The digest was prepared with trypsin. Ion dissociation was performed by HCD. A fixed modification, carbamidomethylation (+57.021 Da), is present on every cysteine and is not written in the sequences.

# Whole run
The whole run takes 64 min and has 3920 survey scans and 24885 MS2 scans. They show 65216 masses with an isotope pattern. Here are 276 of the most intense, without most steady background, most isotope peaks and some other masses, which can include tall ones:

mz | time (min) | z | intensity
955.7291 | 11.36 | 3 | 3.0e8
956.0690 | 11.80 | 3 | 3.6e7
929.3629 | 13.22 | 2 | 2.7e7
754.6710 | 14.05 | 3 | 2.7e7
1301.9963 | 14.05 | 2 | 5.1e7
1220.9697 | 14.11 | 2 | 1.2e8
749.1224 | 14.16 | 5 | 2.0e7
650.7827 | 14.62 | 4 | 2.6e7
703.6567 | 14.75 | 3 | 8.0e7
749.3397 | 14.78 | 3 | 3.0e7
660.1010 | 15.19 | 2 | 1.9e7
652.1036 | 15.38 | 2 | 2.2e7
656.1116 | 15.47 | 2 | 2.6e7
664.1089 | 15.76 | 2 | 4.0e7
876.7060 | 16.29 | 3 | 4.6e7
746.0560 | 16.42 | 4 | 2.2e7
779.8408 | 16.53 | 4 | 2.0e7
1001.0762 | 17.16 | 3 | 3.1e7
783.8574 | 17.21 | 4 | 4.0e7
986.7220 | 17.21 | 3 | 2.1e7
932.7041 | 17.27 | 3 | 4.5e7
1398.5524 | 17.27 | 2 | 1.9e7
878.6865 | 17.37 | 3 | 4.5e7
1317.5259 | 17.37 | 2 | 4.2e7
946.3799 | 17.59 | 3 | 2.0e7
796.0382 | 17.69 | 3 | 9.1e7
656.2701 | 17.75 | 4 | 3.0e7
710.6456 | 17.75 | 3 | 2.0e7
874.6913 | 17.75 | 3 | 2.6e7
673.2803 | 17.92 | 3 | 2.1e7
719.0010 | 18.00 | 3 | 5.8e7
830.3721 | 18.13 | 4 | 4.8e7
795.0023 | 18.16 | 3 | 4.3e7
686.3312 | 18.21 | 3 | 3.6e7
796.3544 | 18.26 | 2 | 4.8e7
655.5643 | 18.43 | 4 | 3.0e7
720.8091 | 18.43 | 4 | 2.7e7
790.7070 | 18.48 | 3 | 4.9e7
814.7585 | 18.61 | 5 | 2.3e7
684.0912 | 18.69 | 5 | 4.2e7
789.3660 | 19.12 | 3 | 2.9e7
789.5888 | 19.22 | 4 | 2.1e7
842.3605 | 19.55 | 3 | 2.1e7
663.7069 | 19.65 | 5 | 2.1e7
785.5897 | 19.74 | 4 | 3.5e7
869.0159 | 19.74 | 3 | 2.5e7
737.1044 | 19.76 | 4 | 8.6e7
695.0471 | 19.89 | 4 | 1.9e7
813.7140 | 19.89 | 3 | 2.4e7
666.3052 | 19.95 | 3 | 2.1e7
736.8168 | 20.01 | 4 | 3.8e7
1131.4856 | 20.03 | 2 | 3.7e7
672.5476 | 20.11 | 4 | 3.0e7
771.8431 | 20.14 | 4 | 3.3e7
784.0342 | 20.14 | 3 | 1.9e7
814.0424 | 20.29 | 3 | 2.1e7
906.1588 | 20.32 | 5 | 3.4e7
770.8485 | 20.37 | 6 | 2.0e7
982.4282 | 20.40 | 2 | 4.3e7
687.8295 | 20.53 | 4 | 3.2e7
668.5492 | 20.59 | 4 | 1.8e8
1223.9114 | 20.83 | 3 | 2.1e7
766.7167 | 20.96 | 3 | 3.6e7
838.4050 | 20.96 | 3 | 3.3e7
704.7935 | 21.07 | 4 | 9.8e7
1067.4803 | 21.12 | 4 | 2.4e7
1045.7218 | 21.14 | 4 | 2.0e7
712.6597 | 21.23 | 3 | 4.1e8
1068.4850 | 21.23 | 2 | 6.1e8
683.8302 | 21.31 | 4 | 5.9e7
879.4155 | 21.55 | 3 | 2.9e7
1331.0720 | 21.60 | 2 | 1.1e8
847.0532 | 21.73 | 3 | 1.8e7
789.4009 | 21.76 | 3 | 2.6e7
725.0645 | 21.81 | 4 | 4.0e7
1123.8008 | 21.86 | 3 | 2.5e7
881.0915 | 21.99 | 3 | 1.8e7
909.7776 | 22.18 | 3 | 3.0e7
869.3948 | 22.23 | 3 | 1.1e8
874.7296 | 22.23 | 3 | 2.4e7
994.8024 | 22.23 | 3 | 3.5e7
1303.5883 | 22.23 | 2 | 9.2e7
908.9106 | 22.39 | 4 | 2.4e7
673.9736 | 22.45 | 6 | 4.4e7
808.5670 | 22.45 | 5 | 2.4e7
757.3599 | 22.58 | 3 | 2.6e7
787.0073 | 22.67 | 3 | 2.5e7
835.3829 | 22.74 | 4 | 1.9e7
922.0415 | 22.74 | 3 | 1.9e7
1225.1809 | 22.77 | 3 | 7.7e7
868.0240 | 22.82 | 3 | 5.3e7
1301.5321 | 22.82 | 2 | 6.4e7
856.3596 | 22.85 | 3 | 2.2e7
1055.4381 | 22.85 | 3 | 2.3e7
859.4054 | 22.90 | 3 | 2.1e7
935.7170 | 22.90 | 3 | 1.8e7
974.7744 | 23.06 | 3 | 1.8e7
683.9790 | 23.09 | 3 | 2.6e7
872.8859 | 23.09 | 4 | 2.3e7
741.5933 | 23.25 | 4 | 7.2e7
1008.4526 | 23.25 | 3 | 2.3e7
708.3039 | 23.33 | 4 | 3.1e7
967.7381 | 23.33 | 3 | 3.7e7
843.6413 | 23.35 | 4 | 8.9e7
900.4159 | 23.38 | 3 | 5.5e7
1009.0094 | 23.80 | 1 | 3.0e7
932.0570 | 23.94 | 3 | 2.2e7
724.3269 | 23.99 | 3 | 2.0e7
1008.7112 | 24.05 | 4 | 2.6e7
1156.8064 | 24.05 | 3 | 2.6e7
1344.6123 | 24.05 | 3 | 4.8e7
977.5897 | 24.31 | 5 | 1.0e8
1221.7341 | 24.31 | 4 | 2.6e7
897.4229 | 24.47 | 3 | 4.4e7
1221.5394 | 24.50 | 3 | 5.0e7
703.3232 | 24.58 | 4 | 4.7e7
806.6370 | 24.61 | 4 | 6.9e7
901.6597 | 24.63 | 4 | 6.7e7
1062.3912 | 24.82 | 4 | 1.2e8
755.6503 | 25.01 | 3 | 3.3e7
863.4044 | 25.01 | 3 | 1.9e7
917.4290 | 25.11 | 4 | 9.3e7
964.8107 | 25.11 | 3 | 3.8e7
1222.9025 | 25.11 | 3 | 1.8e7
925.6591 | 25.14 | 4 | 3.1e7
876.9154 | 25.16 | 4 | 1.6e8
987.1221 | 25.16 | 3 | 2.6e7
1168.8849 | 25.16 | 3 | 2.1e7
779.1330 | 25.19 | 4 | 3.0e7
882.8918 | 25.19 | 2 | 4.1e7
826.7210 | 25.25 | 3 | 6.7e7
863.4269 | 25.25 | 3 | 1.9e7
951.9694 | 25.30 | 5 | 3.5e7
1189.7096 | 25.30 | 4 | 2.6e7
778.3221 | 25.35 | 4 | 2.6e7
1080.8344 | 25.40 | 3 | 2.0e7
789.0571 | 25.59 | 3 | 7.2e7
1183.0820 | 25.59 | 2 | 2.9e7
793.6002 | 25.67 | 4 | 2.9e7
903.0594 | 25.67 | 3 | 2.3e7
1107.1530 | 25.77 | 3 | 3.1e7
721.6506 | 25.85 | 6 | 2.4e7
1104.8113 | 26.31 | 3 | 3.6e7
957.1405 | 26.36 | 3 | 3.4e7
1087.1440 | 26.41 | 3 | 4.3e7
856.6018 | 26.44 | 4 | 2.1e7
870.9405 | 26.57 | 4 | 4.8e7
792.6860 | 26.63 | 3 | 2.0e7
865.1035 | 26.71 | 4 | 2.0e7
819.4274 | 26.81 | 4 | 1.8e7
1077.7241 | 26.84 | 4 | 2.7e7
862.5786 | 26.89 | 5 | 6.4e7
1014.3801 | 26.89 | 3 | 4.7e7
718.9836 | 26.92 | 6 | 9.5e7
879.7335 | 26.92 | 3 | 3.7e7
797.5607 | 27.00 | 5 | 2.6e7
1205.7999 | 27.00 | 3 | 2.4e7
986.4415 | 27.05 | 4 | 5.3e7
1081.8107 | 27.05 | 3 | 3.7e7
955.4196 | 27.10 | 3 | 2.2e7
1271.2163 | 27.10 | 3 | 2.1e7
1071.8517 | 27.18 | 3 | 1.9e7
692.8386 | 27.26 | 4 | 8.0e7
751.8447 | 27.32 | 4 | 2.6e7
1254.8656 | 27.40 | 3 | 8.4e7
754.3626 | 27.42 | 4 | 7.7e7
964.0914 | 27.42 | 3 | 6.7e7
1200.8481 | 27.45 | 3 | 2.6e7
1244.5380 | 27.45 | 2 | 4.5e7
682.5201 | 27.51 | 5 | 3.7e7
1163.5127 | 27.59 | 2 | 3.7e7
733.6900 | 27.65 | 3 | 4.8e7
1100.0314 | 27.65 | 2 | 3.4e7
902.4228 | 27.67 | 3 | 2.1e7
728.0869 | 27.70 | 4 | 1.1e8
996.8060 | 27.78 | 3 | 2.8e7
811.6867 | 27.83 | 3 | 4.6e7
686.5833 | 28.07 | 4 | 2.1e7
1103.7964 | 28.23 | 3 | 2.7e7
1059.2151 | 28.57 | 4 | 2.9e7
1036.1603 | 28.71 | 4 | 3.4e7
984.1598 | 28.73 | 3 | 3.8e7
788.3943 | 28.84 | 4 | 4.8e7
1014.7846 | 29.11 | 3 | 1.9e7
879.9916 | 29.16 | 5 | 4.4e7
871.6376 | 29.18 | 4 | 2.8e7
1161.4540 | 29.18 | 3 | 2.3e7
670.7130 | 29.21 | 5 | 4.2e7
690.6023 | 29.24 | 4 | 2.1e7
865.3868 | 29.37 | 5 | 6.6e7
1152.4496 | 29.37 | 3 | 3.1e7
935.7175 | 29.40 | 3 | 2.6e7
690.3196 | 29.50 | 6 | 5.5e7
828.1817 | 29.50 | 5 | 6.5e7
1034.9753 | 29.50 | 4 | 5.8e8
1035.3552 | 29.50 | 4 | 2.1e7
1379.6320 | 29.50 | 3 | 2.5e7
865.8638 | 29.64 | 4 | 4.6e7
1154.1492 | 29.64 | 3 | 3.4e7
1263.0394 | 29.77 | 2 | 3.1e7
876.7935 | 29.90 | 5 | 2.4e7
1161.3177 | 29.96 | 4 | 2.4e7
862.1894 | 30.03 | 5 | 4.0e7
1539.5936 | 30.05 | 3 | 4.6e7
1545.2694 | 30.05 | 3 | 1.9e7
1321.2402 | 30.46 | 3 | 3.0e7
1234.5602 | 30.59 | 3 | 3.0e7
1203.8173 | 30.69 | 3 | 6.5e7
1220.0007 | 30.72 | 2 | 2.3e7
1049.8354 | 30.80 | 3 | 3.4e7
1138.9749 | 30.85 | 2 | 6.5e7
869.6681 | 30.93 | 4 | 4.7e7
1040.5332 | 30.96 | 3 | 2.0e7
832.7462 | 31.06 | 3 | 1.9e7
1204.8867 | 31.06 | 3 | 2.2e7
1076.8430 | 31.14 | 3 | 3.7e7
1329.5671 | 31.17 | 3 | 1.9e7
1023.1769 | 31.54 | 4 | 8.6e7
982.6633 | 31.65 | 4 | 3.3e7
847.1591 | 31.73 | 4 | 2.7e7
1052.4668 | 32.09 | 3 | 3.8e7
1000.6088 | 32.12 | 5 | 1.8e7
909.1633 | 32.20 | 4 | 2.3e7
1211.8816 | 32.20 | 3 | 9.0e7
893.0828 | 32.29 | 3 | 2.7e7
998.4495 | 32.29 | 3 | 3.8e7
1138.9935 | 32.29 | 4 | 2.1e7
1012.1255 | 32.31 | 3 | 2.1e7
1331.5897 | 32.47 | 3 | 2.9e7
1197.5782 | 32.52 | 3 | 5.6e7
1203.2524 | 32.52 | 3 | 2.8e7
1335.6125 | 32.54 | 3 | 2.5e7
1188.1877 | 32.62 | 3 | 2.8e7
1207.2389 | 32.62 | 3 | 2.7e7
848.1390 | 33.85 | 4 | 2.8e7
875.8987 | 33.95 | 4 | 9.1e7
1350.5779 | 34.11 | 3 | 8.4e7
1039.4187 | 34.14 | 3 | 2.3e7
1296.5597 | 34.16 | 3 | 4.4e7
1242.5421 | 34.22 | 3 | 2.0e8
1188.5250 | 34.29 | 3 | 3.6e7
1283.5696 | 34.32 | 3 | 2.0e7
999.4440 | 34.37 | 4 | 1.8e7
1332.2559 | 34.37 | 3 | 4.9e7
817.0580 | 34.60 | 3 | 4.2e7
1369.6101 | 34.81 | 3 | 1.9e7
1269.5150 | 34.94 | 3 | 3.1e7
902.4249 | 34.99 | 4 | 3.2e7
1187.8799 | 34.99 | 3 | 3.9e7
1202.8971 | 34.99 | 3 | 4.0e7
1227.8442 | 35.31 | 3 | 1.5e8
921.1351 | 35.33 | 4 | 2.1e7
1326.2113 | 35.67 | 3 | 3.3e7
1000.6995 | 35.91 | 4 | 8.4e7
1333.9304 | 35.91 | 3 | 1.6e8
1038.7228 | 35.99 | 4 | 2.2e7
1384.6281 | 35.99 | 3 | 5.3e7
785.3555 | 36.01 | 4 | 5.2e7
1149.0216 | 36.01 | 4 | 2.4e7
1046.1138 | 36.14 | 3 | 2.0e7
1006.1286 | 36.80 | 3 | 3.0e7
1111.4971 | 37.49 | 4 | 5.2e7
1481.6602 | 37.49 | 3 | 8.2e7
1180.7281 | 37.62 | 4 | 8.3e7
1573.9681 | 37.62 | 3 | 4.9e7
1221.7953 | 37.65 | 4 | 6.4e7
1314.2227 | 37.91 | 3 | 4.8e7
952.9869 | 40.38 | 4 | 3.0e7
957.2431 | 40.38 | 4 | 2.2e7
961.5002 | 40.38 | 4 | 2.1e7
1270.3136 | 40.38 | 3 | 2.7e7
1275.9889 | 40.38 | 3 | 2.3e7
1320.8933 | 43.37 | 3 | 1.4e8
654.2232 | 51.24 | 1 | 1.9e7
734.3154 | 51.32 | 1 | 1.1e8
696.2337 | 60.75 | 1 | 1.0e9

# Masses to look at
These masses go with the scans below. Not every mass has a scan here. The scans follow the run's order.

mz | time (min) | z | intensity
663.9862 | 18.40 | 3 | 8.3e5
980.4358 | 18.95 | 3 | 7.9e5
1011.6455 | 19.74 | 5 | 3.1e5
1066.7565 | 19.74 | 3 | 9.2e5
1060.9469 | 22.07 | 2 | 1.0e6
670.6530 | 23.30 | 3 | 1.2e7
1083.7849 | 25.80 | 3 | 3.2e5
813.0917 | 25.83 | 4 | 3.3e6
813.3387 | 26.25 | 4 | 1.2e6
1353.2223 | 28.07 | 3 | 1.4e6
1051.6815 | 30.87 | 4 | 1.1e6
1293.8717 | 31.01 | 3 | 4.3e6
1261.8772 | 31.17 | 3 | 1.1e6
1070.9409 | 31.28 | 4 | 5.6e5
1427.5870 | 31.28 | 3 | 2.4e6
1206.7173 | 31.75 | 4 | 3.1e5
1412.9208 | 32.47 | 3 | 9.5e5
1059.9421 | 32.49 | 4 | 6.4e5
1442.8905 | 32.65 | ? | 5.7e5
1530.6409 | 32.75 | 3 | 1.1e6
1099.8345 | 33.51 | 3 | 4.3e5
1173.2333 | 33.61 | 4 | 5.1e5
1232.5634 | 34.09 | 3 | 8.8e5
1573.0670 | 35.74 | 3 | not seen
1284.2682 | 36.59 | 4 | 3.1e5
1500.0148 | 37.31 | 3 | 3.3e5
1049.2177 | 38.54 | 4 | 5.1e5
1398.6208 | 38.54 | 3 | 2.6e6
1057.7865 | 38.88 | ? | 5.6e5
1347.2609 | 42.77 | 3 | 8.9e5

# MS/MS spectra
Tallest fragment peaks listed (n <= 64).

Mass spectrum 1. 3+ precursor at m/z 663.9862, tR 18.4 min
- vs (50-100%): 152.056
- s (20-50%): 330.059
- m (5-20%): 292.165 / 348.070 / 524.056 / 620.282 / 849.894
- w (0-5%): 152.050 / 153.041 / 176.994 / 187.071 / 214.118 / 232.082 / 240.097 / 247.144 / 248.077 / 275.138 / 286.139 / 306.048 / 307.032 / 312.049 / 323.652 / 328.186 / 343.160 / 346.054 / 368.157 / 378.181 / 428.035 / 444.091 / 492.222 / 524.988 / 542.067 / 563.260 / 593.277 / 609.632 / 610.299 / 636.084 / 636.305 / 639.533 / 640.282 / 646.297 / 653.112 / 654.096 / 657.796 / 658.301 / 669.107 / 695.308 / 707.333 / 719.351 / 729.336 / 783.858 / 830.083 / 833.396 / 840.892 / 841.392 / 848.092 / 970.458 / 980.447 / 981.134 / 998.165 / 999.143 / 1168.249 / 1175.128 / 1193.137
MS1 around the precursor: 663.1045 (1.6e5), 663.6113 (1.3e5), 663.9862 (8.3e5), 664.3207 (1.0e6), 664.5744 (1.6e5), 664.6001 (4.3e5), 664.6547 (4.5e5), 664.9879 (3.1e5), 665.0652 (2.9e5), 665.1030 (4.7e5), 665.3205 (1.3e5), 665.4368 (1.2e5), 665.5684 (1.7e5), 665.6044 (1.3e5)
What each peak is:
- y3, 378.181
- y5, 492.222
- y6, 563.260
- y7, 620.282
- y8, 719.351
- y9, 833.396
- y10, 970.458
- y12++, 593.277
- y13++, 657.796
- y14++, 707.333
- y17++, 849.894
- y18+++, 609.632
- b2, 292.165
- b11++, 636.305
- y17-H2O++, 840.892
- y17-NH3++, 841.392
- b2-NH3, 275.138
Match: YKGEVVENTHNVGAGGCAK, 99%

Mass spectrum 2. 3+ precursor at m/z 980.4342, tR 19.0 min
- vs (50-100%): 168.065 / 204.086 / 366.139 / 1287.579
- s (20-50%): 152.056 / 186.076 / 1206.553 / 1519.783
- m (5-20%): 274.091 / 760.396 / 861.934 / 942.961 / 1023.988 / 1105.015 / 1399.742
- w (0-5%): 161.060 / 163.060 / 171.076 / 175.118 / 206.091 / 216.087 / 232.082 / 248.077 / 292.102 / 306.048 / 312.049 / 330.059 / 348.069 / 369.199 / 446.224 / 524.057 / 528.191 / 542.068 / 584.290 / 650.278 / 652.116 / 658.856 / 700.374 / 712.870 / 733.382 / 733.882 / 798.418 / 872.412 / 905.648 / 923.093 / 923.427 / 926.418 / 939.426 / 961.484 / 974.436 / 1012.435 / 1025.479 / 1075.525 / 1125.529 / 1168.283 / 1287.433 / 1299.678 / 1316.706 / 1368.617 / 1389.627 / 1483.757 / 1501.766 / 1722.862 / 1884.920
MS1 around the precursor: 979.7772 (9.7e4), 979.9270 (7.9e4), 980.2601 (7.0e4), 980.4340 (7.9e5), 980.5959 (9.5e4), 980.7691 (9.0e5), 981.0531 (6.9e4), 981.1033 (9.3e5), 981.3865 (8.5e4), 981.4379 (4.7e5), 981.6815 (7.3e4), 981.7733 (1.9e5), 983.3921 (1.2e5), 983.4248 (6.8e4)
What each peak is:
- y1, 175.118
- y3, 369.199
- y5, 584.290
- y7, 798.418
- y8, 961.484
- y9, 1075.525
- ox HexNAc-2H2O, 168.065
- ox HexNAc-H2O, 186.076
- ox HexNAc, 204.086
- ox HexHexNAc, 366.139
- ox Hex2HexNAc, 528.191
- Y0++, 658.856
- Y1++, 760.396
- Y2++, 861.934
- Y3++, 942.961
- Y4++, 1023.988
- Y5++, 1105.015
- Y0, 1316.706
- Y1, 1519.783
- Y2, 1722.862
- Y3, 1884.920
Match: KLNYTLSQGHR carrying about 1623 Da of N-glycan of unsettled composition, 90%

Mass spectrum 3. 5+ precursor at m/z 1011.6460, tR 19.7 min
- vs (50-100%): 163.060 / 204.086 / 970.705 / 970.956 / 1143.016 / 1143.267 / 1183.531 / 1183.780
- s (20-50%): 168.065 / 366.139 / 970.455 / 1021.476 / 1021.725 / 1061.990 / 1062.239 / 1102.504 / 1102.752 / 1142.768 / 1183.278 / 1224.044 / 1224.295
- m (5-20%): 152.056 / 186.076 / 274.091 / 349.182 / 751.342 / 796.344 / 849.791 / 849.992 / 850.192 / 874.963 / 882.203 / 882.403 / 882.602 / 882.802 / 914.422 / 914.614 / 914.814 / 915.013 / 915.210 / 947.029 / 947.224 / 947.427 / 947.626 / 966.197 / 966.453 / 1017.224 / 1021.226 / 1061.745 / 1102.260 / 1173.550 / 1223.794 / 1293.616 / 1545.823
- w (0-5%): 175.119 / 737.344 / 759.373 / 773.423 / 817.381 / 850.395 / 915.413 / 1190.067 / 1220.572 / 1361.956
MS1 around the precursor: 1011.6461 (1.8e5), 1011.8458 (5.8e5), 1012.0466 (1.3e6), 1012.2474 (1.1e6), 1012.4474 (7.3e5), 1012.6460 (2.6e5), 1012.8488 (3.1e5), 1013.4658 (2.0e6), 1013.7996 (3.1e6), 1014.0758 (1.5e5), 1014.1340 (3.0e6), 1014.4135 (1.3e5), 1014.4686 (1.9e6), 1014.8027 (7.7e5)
What each peak is: nothing assigned
Match: none found

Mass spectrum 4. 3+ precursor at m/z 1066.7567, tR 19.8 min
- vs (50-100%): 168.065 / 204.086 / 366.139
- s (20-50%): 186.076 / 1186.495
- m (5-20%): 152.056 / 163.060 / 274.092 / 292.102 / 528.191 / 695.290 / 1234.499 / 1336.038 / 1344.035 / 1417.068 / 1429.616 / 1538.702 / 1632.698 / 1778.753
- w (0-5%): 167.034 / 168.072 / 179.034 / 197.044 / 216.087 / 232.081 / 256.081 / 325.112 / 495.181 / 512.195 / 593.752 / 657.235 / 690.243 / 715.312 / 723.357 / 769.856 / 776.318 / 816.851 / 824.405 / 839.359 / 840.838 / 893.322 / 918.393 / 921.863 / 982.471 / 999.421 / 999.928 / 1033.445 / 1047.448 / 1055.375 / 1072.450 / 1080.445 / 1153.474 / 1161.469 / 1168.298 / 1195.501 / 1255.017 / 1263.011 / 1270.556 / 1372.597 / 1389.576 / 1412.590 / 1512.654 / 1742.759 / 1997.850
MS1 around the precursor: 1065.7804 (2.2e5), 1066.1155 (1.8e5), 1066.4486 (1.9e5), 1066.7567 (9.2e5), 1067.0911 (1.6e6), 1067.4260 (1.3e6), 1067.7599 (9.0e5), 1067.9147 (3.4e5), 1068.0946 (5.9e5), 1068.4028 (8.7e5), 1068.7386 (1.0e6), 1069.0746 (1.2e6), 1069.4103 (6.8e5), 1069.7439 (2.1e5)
What each peak is: nothing assigned
Match: none found

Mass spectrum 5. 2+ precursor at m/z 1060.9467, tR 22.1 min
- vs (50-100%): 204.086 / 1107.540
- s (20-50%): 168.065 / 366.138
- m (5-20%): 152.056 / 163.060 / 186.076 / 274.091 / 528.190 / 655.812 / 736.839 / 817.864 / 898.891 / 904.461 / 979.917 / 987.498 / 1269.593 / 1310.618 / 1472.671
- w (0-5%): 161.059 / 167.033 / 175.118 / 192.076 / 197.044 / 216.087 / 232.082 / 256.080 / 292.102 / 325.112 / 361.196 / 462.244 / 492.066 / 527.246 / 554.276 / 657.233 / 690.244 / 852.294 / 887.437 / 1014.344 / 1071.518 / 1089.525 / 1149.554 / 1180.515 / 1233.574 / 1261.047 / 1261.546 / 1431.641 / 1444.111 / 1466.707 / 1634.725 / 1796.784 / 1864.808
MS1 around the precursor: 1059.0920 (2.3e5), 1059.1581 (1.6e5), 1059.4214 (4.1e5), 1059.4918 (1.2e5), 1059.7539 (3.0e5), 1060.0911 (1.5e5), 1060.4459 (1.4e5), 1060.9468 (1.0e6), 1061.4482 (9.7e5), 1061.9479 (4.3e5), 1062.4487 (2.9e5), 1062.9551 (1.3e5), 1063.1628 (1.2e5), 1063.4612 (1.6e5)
What each peak is:
- y1, 175.118
- y2, 361.196
- y3, 462.244
- b6-NH3, 527.246
- ox HexNAc-2H2O, 168.065
- ox HexNAc-H2O, 186.076
- ox HexNAc, 204.086
- ox HexHexNAc, 366.138
- ox Hex2HexNAc, 528.190
- Y1++, 554.276
- Y2++, 655.812
- Y3++, 736.839
- Y4++, 817.864
- Y5++, 898.891
- Y0, 904.461
- Y1, 1107.540
- Y2, 1310.618
- Y3, 1472.671
- Y4, 1634.725
- Y5, 1796.784
Match: GASNLTWR, glycosylated (about 1216 Da of glycan, composition uncertain), 90%

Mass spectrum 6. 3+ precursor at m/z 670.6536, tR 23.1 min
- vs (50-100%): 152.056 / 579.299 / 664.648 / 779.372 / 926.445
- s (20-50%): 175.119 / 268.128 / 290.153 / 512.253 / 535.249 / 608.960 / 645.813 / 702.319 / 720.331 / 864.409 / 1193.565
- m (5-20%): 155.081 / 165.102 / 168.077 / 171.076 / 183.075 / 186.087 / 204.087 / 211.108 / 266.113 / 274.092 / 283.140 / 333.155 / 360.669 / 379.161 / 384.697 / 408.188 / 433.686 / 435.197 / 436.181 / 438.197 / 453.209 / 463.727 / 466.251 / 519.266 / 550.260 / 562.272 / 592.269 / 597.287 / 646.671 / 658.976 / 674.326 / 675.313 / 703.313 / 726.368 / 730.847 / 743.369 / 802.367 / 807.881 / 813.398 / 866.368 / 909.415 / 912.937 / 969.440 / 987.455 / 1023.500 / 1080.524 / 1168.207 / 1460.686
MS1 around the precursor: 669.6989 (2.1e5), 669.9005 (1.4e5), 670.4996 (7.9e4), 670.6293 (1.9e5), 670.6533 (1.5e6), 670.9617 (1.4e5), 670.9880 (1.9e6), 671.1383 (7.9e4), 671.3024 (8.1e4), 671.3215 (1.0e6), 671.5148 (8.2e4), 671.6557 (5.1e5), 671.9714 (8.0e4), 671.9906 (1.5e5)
What each peak is:
- y1, 175.119
- y4, 466.251
- y5, 579.299
- y5++, 290.153
- y6, 726.368
- y7, 813.398
- y8, 926.445
- y8++, 463.727
- y9, 1023.500
- y9++, 512.253
- y10, 1080.524
- y11, 1193.565
- y11++, 597.287
- y12++, 645.813
- y13++, 674.326
- y14, 1460.686
- y14++, 730.847
- y15++, 779.372
- y16++, 807.881
- y17++, 864.409
- y18++, 912.937
- y18+++, 608.960
- b2, 186.087
- b3, 283.140
- b5, 453.209
- b6, 550.260
- b8, 720.331
- b11, 987.455
- y5-NH3, 562.272
- y8-NH3, 909.415
- b2-H2O, 168.077
- b3-NH3, 266.113
- b4-NH3, 379.161
- b5-H2O, 435.197
- b5-NH3, 436.181
- b8-H2O, 702.319
- b11-H2O, 969.440
- prec-H2O+++, 664.648
- int(GP), 155.081
- int(P(ox)G), 171.076
- int(PP(ox)), 211.108
- int(GPP(ox)), 268.128
- int(P(ox)GPP(ox)G), 438.197
- int(PP(ox)GPP(ox)G), 535.249
Match: QGPP(ox)GPP(ox)GPP(ox)GPP(ox)SFP(ox)GPHR, 90%

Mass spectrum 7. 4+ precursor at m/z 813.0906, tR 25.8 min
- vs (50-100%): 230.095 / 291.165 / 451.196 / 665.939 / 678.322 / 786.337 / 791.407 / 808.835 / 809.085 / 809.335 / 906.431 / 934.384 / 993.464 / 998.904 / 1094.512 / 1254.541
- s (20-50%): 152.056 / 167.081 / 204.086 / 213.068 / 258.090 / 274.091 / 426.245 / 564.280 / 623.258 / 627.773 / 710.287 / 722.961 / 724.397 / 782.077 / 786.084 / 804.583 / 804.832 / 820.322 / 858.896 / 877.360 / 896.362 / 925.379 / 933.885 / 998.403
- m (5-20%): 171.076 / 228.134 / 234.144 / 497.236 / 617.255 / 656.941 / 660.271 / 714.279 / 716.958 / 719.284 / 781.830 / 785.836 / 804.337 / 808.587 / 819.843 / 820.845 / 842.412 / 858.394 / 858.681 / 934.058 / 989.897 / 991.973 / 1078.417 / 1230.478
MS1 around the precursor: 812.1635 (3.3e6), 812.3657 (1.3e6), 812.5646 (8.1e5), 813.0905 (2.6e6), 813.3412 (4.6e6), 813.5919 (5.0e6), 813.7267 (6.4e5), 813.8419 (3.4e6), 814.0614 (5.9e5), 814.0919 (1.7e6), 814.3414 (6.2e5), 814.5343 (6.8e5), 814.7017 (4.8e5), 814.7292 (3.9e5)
What each peak is:
- y2, 234.144
- y3, 291.165
- y4, 451.196
- y5, 564.280
- y6, 678.322
- y7, 791.407
- y8, 906.431
- y9, 993.464
- y9++, 497.236
- y10, 1094.512
- y11, 1254.541
- y11++, 627.773
- b2, 258.090
- b14++, 819.843
- b16++, 933.885
- b17++, 998.403
- b17+++, 665.939
- b18++, 1078.417
- b18+++, 719.284
- b21+++, 820.322
- b11-NH3++, 617.255
- b17-NH3++, 989.897
- a2, 230.095
- prec-H2O++++, 808.587
- prec-NH3++++, 808.835
- int(IN), 228.134
- prec-NH3++++ M+1, 809.085
- prec-NH3++++ M+2, 809.335
- b16++ M+1, 934.384
- b17++ M+1, 998.904
Match: CPPGFTQHHTSCIDNNECTSDINLCGSK, 99%

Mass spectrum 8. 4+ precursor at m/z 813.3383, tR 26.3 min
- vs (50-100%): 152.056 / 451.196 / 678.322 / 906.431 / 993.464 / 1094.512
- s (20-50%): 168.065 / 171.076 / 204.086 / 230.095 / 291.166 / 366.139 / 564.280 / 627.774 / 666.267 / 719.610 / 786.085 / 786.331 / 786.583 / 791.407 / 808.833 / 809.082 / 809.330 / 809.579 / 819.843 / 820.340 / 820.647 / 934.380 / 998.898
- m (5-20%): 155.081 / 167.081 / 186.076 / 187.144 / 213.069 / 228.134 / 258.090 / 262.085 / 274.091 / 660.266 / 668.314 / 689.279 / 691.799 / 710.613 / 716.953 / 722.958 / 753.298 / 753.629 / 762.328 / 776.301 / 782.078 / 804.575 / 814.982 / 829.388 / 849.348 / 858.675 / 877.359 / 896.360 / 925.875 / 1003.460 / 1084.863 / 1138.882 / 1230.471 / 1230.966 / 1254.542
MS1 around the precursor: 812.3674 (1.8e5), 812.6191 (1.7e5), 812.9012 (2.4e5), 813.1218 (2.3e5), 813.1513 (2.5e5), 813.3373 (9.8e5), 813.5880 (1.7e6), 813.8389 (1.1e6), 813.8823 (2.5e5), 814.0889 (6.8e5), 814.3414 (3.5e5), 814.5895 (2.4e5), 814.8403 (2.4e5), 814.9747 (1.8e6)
Compared with scan 7, this peptide measures about 0.99 Da heavier. The peaks in common include that scan's y5, y6, y7, y8, y9, y10, y11 and y11++. Moved by the same mass, divided by the ion's charge: that scan's b16++ to 934.380, b17++ to 998.898, b17+++ to 666.267, b18+++ to 719.610, b21+++ to 820.647.
What each peak is:
- y3, 291.166
- y4, 451.196
- y5, 564.280
- y6, 678.322
- y7, 791.407
- y8, 906.431
- y9, 993.464
- y10, 1094.512
- y11, 1254.542
- y11++, 627.774
- b2, 258.090
- b13++, 762.328
- b14++, 819.843
- b15++, 877.359
- b16++, 934.380
- b17++, 998.898
- b17+++, 666.267
- b18+++, 719.610
- b19+++, 753.298
- b21++, 1230.471
- b21+++, 820.647
- b23+++, 896.360
- a2, 230.095
- prec-H2O++++, 808.833
- prec-NH3++++, 809.082
- int(PG), 155.081
- int(IN), 228.134
- int(CT), 262.085
- int(PGFTQH), 668.314
- b19+++ M+1, 753.629
- prec-NH3++++ M+1, 809.330
- prec-NH3++++ M+2, 809.579
- b14++ M+1, 820.340
- b21++ M+1, 1230.966
Match: CPPGFTQHHTSCIDN(deam)NECTSDINLCGSK, 75% / CPPGFTQHHTSCIDNN(deam)ECTSDINLCGSK, 15%

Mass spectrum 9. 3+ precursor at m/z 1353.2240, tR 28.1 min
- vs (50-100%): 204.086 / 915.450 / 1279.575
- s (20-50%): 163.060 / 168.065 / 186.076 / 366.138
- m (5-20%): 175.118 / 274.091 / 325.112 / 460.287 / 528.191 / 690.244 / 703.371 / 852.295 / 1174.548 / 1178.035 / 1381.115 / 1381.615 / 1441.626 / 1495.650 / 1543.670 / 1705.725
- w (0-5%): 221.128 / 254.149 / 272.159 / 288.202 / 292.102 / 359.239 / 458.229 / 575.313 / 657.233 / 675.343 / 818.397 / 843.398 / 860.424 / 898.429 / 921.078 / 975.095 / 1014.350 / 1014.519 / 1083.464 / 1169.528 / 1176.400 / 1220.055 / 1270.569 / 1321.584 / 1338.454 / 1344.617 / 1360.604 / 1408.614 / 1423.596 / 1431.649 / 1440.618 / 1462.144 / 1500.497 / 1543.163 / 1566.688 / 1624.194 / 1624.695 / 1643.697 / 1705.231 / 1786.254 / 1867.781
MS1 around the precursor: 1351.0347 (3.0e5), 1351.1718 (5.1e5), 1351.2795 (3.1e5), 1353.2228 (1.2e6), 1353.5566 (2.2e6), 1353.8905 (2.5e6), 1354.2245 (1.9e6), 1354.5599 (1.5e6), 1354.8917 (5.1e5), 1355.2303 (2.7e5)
What each peak is:
- y1, 175.118
- y2, 288.202
- y3, 359.239
- y4, 460.287
- y5, 575.313
- y6, 703.371
- y7, 818.397
- y8, 915.450
- y8++, 458.229
- y9, 1014.519
- y10, 1174.548
- y11, 1321.584
- y12, 1408.614
- y13, 1495.650
- y14, 1566.688
- b3, 272.159
- b6, 675.343
- b8, 860.424
- b13, 1440.618
- y8-NH3, 898.429
- y12-CH4SO, 1344.617
- y13-CH4SO, 1431.649
- b3-H2O, 254.149
- b8-NH3, 843.398
- b13-NH3, 1423.596
- ox HexNAc-2H2O, 168.065
- ox HexNAc-H2O, 186.076
- ox HexNAc, 204.086
- ox HexHexNAc, 366.138
- ox Hex2HexNAc, 528.191
- Y2+++, 921.078
- Y3+++, 975.095
- Y0++, 1178.035
- Y1++, 1279.575
- Y2++, 1381.115
- Y3++, 1462.144
- Y4++, 1543.163
- Y5++, 1624.194
- Y2++ M+1, 1381.615
- b13 M+1, 1441.626
- Y4++ M+1, 1543.670
- Y5++ M+1, 1624.695
Match: GLTFQQNASSM(ox)CVPDQDTAIR, glycosylated (about 1703 Da of glycan, composition uncertain), 90%

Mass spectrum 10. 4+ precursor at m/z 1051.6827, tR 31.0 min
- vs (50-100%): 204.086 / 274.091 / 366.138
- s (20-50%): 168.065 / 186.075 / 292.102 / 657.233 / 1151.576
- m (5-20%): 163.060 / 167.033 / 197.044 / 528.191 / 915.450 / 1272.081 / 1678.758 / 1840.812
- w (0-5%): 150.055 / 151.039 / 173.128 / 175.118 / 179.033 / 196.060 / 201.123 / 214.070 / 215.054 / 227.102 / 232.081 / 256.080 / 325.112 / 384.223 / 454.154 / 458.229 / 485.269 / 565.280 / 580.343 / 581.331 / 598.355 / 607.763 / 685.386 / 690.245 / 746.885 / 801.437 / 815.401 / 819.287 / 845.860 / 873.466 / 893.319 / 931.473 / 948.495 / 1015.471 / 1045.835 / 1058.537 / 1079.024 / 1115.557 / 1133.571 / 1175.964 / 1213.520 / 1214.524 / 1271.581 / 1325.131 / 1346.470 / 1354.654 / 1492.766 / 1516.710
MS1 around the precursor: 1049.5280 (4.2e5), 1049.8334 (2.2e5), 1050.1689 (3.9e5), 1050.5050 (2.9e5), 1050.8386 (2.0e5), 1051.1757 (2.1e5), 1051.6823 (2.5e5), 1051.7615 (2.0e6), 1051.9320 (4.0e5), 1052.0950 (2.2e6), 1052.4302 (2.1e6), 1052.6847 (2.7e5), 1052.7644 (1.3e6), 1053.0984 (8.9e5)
What each peak is: nothing assigned
Match: no peptide assigned

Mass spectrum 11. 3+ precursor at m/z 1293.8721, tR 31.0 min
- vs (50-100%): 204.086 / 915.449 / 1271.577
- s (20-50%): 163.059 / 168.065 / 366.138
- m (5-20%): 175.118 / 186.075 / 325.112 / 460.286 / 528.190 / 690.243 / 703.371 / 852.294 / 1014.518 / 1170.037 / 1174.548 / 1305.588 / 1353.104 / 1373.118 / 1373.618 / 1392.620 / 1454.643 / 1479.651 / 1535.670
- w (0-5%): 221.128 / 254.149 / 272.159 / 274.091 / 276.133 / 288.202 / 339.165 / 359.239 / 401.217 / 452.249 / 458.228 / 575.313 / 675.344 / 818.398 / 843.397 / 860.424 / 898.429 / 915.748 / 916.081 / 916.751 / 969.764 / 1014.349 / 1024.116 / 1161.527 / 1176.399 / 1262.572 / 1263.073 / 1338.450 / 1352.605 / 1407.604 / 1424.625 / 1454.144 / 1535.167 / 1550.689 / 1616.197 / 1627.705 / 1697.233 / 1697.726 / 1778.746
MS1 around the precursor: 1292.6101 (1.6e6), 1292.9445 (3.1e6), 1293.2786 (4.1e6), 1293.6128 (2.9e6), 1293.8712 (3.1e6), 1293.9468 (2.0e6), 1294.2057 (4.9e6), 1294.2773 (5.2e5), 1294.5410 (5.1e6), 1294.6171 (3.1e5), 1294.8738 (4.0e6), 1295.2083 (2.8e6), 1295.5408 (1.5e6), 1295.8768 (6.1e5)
What each peak is:
- y1, 175.118
- y2, 288.202
- y3, 359.239
- y4, 460.286
- y5, 575.313
- y6, 703.371
- y7, 818.398
- y8, 915.449
- y8++, 458.228
- y9, 1014.518
- y10, 1174.548
- y11, 1305.588
- y12, 1392.620
- y13, 1479.651
- y14, 1550.689
- b3, 272.159
- b6, 675.344
- b8, 860.424
- b13, 1424.625
- y8-NH3, 898.429
- b3-H2O, 254.149
- b4-H2O, 401.217
- b8-NH3, 843.397
- b13-NH3, 1407.604
- ox HexNAc-2H2O, 168.065
- ox HexNAc-H2O, 186.075
- ox HexNAc, 204.086
- ox HexHexNAc, 366.138
- ox Hex2HexNAc, 528.190
- Y2+++, 915.748
- Y3+++, 969.764
- Y0++, 1170.037
- Y1++, 1271.577
- Y2++, 1373.118
- Y3++, 1454.144
- Y4++, 1535.167
- Y5++, 1616.197
- int(FQ), 276.133
- Y2+++ M+1, 916.081
- Y2++ M+1, 1373.618
- Y3++ M+1, 1454.643
- Y4++ M+1, 1535.670
Match: GLTFQQNASSMCVPDQDTAIR with an N-glycan of about 1541 Da, composition not settled, 90%

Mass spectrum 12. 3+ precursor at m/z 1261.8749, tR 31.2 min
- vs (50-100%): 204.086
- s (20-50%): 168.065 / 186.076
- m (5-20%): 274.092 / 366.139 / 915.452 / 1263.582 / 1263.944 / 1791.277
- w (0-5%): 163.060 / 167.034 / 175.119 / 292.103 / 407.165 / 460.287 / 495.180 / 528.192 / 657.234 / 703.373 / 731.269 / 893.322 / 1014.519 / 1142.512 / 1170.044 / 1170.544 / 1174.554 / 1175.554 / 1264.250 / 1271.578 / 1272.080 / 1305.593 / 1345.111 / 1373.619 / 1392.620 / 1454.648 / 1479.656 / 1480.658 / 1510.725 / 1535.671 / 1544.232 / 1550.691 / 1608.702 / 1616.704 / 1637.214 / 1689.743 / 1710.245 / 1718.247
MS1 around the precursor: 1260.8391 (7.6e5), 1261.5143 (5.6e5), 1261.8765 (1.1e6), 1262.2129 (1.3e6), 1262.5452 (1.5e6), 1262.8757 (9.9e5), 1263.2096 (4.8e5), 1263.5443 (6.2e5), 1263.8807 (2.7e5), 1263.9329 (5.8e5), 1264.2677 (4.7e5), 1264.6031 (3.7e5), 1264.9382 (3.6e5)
What each peak is:
- y1, 175.119
- y4, 460.287
- y6, 703.373
- y8, 915.452
- y9, 1014.519
- y10, 1174.554
- y11, 1305.593
- y12, 1392.620
- y13, 1479.656
- y14, 1550.691
- ox HexNAc-2H2O, 168.065
- ox HexNAc-H2O, 186.076
- ox HexNAc, 204.086
- ox HexHexNAc, 366.139
- ox Hex2HexNAc, 528.192
- Y0++, 1170.044
- Y1++, 1271.578
- Y0++ M+1, 1170.544
- y10 M+1, 1175.554
- Y1++ M+1, 1272.080
- y13 M+1, 1480.658
Match: GLTFQQNASSMCVPDQDTAIR, glycosylated (about 1445 Da of glycan, composition uncertain), 90%

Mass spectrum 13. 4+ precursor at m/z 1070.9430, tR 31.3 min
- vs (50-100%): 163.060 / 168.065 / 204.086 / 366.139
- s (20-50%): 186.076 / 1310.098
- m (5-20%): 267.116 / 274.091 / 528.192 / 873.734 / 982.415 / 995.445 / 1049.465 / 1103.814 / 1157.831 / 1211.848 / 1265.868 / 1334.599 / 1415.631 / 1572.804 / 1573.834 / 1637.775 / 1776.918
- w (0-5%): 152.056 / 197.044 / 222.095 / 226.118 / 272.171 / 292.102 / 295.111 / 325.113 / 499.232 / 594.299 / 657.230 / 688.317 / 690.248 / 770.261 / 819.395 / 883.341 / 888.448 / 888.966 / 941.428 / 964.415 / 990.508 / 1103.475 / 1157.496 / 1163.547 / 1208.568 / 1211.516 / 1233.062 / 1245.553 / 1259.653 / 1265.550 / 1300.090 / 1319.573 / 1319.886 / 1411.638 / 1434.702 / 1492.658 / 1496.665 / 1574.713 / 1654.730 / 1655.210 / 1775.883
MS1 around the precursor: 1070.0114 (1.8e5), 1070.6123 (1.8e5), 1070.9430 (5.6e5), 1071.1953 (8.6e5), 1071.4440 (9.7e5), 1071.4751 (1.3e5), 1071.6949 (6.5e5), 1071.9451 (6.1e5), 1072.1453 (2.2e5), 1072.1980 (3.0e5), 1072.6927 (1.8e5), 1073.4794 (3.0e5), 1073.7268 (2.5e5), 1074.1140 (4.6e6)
What each peak is:
- y4, 594.299
- y12, 1434.702
- b2, 295.111
- b7, 770.261
- b8, 883.341
- b9, 982.415
- y8-H2O, 990.508
- b9-H2O, 964.415
- a2, 267.116
- ox HexNAc-2H2O, 168.065
- ox HexNAc-H2O, 186.076
- ox HexNAc, 204.086
- ox HexHexNAc, 366.139
- ox Hex2HexNAc, 528.192
- Y1+++, 873.734
- Y2+++, 941.428
- Y3+++, 995.445
- Y4+++, 1049.465
- Y5+++, 1103.475
- Y0++, 1208.568
- Y1++, 1310.098
- Y2++, 1411.638
- Y3++, 1492.658
- Y5++, 1654.730
- int(PQ), 226.118
- Y5+++ M+1, 1103.814
Match: MYSEGSDIVPQSNETALHYFK with an N-glycan of about 1865 Da, composition not settled, 90%

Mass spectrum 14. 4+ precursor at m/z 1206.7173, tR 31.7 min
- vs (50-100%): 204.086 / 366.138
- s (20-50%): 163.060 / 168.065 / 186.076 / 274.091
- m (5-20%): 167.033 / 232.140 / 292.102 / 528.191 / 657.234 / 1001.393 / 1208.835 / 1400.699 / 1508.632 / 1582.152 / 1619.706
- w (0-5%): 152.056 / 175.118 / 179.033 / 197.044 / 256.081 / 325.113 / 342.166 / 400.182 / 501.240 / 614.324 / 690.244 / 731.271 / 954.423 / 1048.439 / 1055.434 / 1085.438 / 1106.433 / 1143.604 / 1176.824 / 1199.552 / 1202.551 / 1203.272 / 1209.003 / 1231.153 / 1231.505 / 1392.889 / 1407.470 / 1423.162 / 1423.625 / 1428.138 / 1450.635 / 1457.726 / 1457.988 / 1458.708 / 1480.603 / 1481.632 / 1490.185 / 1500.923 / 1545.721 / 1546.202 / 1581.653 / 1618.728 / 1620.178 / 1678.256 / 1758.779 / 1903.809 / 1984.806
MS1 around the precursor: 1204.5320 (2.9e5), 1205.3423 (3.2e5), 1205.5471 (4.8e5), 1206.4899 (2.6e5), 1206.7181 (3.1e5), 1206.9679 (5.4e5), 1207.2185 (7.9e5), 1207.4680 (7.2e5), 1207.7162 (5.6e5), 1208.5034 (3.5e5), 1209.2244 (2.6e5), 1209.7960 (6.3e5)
What each peak is: nothing assigned
Match: no reliable match

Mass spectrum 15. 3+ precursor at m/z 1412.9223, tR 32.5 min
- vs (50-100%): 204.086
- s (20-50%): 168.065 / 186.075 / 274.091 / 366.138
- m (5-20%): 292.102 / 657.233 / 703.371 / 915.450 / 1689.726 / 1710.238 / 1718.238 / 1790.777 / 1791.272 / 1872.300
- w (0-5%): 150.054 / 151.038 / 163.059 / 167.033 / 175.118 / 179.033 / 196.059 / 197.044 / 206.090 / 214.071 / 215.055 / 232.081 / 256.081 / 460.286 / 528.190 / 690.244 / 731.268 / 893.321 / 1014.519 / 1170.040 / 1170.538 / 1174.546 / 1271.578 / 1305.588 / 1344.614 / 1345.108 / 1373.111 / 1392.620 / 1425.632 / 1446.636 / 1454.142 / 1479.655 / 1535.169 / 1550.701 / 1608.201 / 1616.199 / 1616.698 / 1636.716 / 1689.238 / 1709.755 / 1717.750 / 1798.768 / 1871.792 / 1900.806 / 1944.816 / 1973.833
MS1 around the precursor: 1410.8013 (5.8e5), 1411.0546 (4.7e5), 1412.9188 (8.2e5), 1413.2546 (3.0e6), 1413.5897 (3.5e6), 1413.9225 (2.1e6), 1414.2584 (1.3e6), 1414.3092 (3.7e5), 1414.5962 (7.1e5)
What each peak is:
- y1, 175.118
- y4, 460.286
- y6, 703.371
- y8, 915.450
- y9, 1014.519
- y10, 1174.546
- y11, 1305.588
- y12, 1392.620
- y13, 1479.655
- y14, 1550.701
- b15, 1636.716
- ox HexNAc-2H2O, 168.065
- ox HexNAc-H2O, 186.075
- ox HexNAc, 204.086
- ox NeuAc-H2O, 274.091
- ox NeuAc, 292.102
- ox HexHexNAc, 366.138
- ox Hex2HexNAc, 528.190
- ox HexHexNAcNeuAc, 657.233
- Y0++, 1170.040
- Y1++, 1271.578
- Y1+Fuc++, 1344.614
- Y2++, 1373.111
- Y3++, 1454.142
- Y4++, 1535.169
- Y5++, 1616.199
- Y0++ M+1, 1170.538
- Y1+Fuc++ M+1, 1345.108
- Y5++ M+1, 1616.698
Match: GLTFQQN(HexNAc4Hex4Fuc1NeuAc1)ASSMCVPDQDTAIR, 90%

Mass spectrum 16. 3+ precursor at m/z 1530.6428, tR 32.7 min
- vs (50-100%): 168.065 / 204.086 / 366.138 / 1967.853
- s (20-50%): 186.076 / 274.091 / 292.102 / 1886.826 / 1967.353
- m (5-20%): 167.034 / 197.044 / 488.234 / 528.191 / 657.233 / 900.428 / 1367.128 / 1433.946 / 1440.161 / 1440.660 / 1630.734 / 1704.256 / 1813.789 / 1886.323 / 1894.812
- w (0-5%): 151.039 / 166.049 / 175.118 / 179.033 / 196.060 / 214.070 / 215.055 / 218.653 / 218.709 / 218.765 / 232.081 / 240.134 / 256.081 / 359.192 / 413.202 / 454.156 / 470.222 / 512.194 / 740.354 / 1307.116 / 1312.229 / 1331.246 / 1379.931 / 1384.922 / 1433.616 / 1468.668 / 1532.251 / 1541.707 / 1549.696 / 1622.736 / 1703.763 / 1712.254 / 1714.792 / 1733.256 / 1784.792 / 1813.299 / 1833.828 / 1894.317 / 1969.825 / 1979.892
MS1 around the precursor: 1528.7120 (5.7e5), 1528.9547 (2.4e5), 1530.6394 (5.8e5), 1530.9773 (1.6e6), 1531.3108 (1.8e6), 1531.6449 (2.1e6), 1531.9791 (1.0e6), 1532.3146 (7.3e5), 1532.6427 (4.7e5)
What each peak is: nothing assigned
Match: none found

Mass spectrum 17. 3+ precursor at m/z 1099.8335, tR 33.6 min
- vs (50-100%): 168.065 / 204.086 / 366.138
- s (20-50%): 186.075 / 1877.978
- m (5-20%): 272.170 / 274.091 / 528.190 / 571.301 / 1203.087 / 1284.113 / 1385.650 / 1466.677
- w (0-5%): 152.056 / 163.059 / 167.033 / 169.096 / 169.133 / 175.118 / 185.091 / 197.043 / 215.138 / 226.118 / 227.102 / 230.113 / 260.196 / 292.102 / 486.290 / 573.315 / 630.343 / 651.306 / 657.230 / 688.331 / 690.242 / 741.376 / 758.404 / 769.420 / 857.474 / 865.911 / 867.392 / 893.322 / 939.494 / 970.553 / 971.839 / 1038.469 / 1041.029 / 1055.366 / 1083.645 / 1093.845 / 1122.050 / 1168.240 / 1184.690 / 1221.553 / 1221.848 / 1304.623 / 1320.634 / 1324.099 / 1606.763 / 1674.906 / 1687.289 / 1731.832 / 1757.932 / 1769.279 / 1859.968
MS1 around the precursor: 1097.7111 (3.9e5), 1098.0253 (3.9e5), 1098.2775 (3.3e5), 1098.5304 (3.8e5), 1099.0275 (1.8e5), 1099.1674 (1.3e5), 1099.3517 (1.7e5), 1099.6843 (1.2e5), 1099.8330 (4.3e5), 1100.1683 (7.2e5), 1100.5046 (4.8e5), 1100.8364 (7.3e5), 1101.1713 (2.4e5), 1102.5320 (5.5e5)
What each peak is:
- y2, 260.196
- y4, 486.290
- y5, 573.315
- y6, 630.343
- y7, 758.404
- y8, 857.474
- y9, 970.553
- y10, 1083.645
- y11, 1184.690
- b2, 230.113
- y7-NH3, 741.376
- b6-NH3, 688.331
- ox HexNAc-2H2O, 168.065
- ox HexNAc-H2O, 186.075
- ox HexNAc, 204.086
- ox HexHexNAc, 366.138
- ox Hex2HexNAc, 528.190
- Y1++, 939.494
- Y2++, 1041.029
- Y3++, 1122.050
- Y4++, 1203.087
- Y5++, 1284.113
- Y0, 1674.906
- Y1, 1877.978
- int(SP), 185.091
- int(TL), 215.138
- int(PE), 227.102
Match: TQNFTLLVQGSPELK carrying about 1623 Da of N-glycan of unsettled composition, 90%

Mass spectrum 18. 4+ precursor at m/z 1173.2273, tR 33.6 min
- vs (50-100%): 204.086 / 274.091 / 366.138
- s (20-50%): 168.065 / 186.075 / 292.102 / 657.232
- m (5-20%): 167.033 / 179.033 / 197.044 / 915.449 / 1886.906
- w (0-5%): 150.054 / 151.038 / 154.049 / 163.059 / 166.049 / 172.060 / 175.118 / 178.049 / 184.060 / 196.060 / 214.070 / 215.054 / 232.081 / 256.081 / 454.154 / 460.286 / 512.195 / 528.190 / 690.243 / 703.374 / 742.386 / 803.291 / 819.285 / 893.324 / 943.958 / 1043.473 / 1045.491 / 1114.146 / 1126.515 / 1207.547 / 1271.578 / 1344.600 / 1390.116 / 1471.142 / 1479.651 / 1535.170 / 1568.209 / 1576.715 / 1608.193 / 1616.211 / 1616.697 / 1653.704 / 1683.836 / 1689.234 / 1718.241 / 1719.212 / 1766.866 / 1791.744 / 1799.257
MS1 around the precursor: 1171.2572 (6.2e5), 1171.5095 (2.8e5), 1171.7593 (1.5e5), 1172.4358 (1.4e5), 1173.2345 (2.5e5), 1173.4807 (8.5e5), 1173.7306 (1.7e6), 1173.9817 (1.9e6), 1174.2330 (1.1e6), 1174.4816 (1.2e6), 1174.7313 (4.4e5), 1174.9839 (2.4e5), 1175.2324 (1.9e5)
What each peak is:
- y1, 175.118
- y4, 460.286
- y6, 703.374
- y8, 915.449
- y13, 1479.651
- ox HexNAc-2H2O, 168.065
- ox HexNAc-H2O, 186.075
- ox HexNAc, 204.086
- ox NeuAc-H2O, 274.091
- ox NeuAc, 292.102
- ox HexHexNAc, 366.138
- ox HexHexNAcFuc, 512.195
- ox Hex2HexNAc, 528.190
- ox HexHexNAcNeuAc, 657.232
- Y1++, 1271.578
- Y1+Fuc++, 1344.600
- Y4++, 1535.170
Match: GLTFQQN(HexNAc4Hex5Fuc1NeuAc2)ASSMCVPDQDTAIR, 90%

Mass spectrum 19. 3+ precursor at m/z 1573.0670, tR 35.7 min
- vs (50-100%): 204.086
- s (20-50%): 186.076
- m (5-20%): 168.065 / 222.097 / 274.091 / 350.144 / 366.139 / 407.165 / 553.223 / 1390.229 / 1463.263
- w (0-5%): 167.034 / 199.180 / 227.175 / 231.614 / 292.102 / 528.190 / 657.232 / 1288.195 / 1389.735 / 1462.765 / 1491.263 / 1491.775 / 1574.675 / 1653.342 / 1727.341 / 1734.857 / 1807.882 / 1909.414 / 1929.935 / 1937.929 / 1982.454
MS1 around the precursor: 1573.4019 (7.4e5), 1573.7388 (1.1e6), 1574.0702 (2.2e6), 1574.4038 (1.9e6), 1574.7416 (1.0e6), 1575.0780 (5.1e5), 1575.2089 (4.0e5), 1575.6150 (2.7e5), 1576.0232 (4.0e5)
What each peak is: nothing assigned
Match: unknown

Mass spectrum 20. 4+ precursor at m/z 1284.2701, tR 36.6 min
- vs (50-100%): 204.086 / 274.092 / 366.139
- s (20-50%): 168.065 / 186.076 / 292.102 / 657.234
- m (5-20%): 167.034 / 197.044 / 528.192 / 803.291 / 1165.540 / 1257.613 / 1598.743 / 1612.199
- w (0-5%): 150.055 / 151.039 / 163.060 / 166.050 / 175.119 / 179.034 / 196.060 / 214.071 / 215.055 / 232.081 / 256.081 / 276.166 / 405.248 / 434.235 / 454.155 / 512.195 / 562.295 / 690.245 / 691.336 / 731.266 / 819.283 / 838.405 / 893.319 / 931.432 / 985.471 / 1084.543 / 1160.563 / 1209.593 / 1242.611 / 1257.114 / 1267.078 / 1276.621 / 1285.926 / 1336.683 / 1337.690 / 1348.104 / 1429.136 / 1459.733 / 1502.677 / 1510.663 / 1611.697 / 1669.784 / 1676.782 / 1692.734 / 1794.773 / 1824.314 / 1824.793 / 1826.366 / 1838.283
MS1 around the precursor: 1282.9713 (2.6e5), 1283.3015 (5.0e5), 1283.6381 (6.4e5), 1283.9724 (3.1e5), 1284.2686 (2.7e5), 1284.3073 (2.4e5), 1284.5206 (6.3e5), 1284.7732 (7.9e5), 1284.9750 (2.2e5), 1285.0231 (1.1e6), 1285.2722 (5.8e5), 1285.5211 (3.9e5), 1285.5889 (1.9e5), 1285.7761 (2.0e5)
What each peak is:
- y1, 175.119
- y2, 276.166
- y4, 434.235
- y5, 562.295
- y6, 691.336
- y7, 838.405
- y8, 985.471
- y9, 1084.543
- y11, 1242.611
- y15, 1598.743
- y16, 1669.784
- ox HexNAc-2H2O, 168.065
- ox HexNAc-H2O, 186.076
- ox HexNAc, 204.086
- ox NeuAc-H2O, 274.092
- ox NeuAc, 292.102
- ox HexHexNAc, 366.139
- ox HexHexNAcFuc, 512.195
- ox Hex2HexNAc, 528.192
- ox HexHexNAcNeuAc, 657.234
- Y1++, 1165.540
- Y2++, 1267.078
- Y3++, 1348.104
- Y4++, 1429.136
Match: EN(HexNAc5Hex6Fuc1NeuAc3)LTAPGSDSAVFFEQGTTR, 90%

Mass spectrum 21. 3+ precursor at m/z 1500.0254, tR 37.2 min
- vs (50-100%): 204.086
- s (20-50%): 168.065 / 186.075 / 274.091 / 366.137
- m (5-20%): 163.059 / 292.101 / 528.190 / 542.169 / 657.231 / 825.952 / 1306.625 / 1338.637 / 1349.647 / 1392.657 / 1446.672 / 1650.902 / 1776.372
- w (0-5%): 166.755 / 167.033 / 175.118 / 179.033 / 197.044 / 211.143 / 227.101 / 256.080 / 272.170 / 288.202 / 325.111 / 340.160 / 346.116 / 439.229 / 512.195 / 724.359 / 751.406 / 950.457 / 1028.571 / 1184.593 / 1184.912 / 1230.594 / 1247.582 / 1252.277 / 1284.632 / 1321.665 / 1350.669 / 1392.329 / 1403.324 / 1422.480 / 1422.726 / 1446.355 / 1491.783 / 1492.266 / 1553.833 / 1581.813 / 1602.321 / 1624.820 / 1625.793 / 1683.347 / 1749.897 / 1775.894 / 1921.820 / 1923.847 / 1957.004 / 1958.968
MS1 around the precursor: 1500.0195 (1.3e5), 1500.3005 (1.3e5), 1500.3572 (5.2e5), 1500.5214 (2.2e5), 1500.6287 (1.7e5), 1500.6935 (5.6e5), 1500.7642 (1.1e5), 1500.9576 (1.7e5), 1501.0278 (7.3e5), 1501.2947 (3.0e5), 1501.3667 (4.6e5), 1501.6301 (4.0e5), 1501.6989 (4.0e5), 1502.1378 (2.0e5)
What each peak is: nothing assigned
Match: not identified

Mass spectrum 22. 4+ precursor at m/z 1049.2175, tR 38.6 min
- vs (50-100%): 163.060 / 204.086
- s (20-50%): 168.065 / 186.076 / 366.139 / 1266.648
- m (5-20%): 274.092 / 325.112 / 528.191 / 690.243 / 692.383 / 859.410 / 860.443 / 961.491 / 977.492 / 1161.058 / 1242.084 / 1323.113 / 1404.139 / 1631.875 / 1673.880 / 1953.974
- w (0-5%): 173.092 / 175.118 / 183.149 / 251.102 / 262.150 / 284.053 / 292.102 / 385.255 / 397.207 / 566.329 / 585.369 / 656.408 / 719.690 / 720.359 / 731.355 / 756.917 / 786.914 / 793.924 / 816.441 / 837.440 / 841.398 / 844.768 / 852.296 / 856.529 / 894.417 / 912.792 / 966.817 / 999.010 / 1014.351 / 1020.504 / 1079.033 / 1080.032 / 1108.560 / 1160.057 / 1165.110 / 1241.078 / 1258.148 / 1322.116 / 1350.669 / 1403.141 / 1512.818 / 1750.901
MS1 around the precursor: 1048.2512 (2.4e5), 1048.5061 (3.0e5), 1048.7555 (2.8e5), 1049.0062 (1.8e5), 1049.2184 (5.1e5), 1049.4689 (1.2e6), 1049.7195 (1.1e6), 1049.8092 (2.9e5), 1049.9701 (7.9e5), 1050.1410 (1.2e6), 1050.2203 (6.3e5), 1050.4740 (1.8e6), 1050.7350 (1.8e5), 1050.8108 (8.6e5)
What each peak is:
- y1, 175.118
- y2, 262.150
- b2, 173.092
- b8, 731.355
- b9, 859.410
- b9-H2O, 841.398
- ox HexNAc-2H2O, 168.065
- ox HexNAc-H2O, 186.076
- ox HexNAc, 204.086
- ox HexHexNAc, 366.139
- ox Hex2HexNAc, 528.191
- Y1+++, 844.768
- Y4+++, 1020.504
- Y0++, 1165.110
- Y1++, 1266.648
- int(PILNQ), 566.329
Match: TAADTTGLQPILNQFTPANISR carrying about 1865 Da of N-glycan of unsettled composition, 90%

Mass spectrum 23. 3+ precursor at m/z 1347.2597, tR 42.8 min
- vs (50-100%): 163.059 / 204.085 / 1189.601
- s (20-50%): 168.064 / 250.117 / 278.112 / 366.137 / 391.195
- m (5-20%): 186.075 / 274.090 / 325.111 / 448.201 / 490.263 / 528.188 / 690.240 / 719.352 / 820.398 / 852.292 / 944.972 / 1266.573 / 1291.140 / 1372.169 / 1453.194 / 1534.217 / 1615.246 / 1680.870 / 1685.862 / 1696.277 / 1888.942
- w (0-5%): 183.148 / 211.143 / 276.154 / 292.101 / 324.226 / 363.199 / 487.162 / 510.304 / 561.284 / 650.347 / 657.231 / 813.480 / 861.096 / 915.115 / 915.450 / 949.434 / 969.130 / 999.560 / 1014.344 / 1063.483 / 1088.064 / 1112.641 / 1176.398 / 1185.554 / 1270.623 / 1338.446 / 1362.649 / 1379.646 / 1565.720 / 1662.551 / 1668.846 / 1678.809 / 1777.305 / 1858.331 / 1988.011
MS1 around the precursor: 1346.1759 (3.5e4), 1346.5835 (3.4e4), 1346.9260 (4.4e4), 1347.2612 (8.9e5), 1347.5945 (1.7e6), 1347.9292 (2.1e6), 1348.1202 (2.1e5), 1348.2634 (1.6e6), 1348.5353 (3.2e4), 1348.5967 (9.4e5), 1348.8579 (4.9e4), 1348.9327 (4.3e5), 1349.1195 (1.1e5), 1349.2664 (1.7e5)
What each peak is:
- y2, 276.154
- y4, 448.201
- y5, 561.284
- y7, 719.352
- y8, 820.398
- y9, 949.434
- y10, 1063.483
- y12, 1362.649
- y15, 1685.862
- b2, 278.112
- b3, 391.195
- b4, 490.263
- b7, 813.480
- b8, 999.560
- b9, 1112.641
- y15-NH3, 1668.846
- a2, 250.117
- a3, 363.199
- ox HexNAc-2H2O, 168.064
- ox HexNAc-H2O, 186.075
- ox HexNAc, 204.085
- ox HexHexNAc, 366.137
- ox Hex2HexNAc, 528.188
- Y2+++, 861.096
- Y3+++, 915.115
- Y4+++, 969.130
- Y0++, 1088.064
- Y1++, 1189.601
- Y2++, 1291.140
- Y3++, 1372.169
- Y4++, 1453.194
- Y5++, 1534.217
- int(PI-CO), 183.148
- int(PI), 211.143
- int(PIL), 324.226
- int(PILW), 510.304
- Y3+++ M+1, 915.450
Match: NYIVPILWLNETGTIGDEK carrying about 1865 Da of N-glycan of unsettled composition, 90%

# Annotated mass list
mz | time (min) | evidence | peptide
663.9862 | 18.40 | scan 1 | YKGEVVENTHNVGAGGCAK
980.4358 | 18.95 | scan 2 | KLNYTLSQGHR plus an N-glycan near 1623 Da; its composition is open
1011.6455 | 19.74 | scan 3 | unknown
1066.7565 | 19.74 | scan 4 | unknown
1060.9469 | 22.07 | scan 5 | GASNLTWR carrying about 1216 Da of N-glycan of unsettled composition
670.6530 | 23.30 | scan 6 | QGPP(ox)GPP(ox)GPP(ox)GPP(ox)SFP(ox)GPHR
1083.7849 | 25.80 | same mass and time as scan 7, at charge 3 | CPPGFTQHHTSCIDNNECTSDINLCGSK
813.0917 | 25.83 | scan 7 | CPPGFTQHHTSCIDNNECTSDINLCGSK
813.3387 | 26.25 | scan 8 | CPPGFTQHHTSCIDN(deam)NECTSDINLCGSK (site uncertain)
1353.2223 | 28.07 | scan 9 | GLTFQQNASSM(ox)CVPDQDTAIR with an N-glycan of about 1703 Da, composition not settled
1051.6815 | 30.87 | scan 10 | unknown
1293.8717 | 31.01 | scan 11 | GLTFQQNASSMCVPDQDTAIR carrying about 1541 Da of N-glycan of unsettled composition
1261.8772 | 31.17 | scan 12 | GLTFQQNASSMCVPDQDTAIR, glycosylated (about 1445 Da of glycan, composition uncertain)
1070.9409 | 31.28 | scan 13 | MYSEGSDIVPQSNETALHYFK carrying about 1865 Da of N-glycan of unsettled composition
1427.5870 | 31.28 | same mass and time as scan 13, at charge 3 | MYSEGSDIVPQSNETALHYFK with an N-glycan of about 1865 Da, composition not settled
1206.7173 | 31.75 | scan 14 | unknown
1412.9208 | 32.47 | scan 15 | GLTFQQN(HexNAc4Hex4Fuc1NeuAc1)ASSMCVPDQDTAIR
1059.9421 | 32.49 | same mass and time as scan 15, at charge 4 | GLTFQQN(HexNAc4Hex4Fuc1NeuAc1)ASSMCVPDQDTAIR
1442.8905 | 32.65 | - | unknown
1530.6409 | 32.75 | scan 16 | unknown
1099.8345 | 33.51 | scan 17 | TQNFTLLVQGSPELK carrying about 1623 Da of N-glycan of unsettled composition
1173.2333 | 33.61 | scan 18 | GLTFQQN(HexNAc4Hex5Fuc1NeuAc2)ASSMCVPDQDTAIR
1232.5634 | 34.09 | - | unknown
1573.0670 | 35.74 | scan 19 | unknown
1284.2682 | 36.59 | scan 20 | EN(HexNAc5Hex6Fuc1NeuAc3)LTAPGSDSAVFFEQGTTR
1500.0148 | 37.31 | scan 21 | unknown
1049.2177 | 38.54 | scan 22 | TAADTTGLQPILNQFTPANISR, glycosylated (about 1865 Da of glycan, composition uncertain)
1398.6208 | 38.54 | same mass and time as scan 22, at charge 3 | TAADTTGLQPILNQFTPANISR plus an N-glycan near 1865 Da; its composition is open
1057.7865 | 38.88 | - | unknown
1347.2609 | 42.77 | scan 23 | NYIVPILWLNETGTIGDEK plus an N-glycan near 1865 Da; its composition is open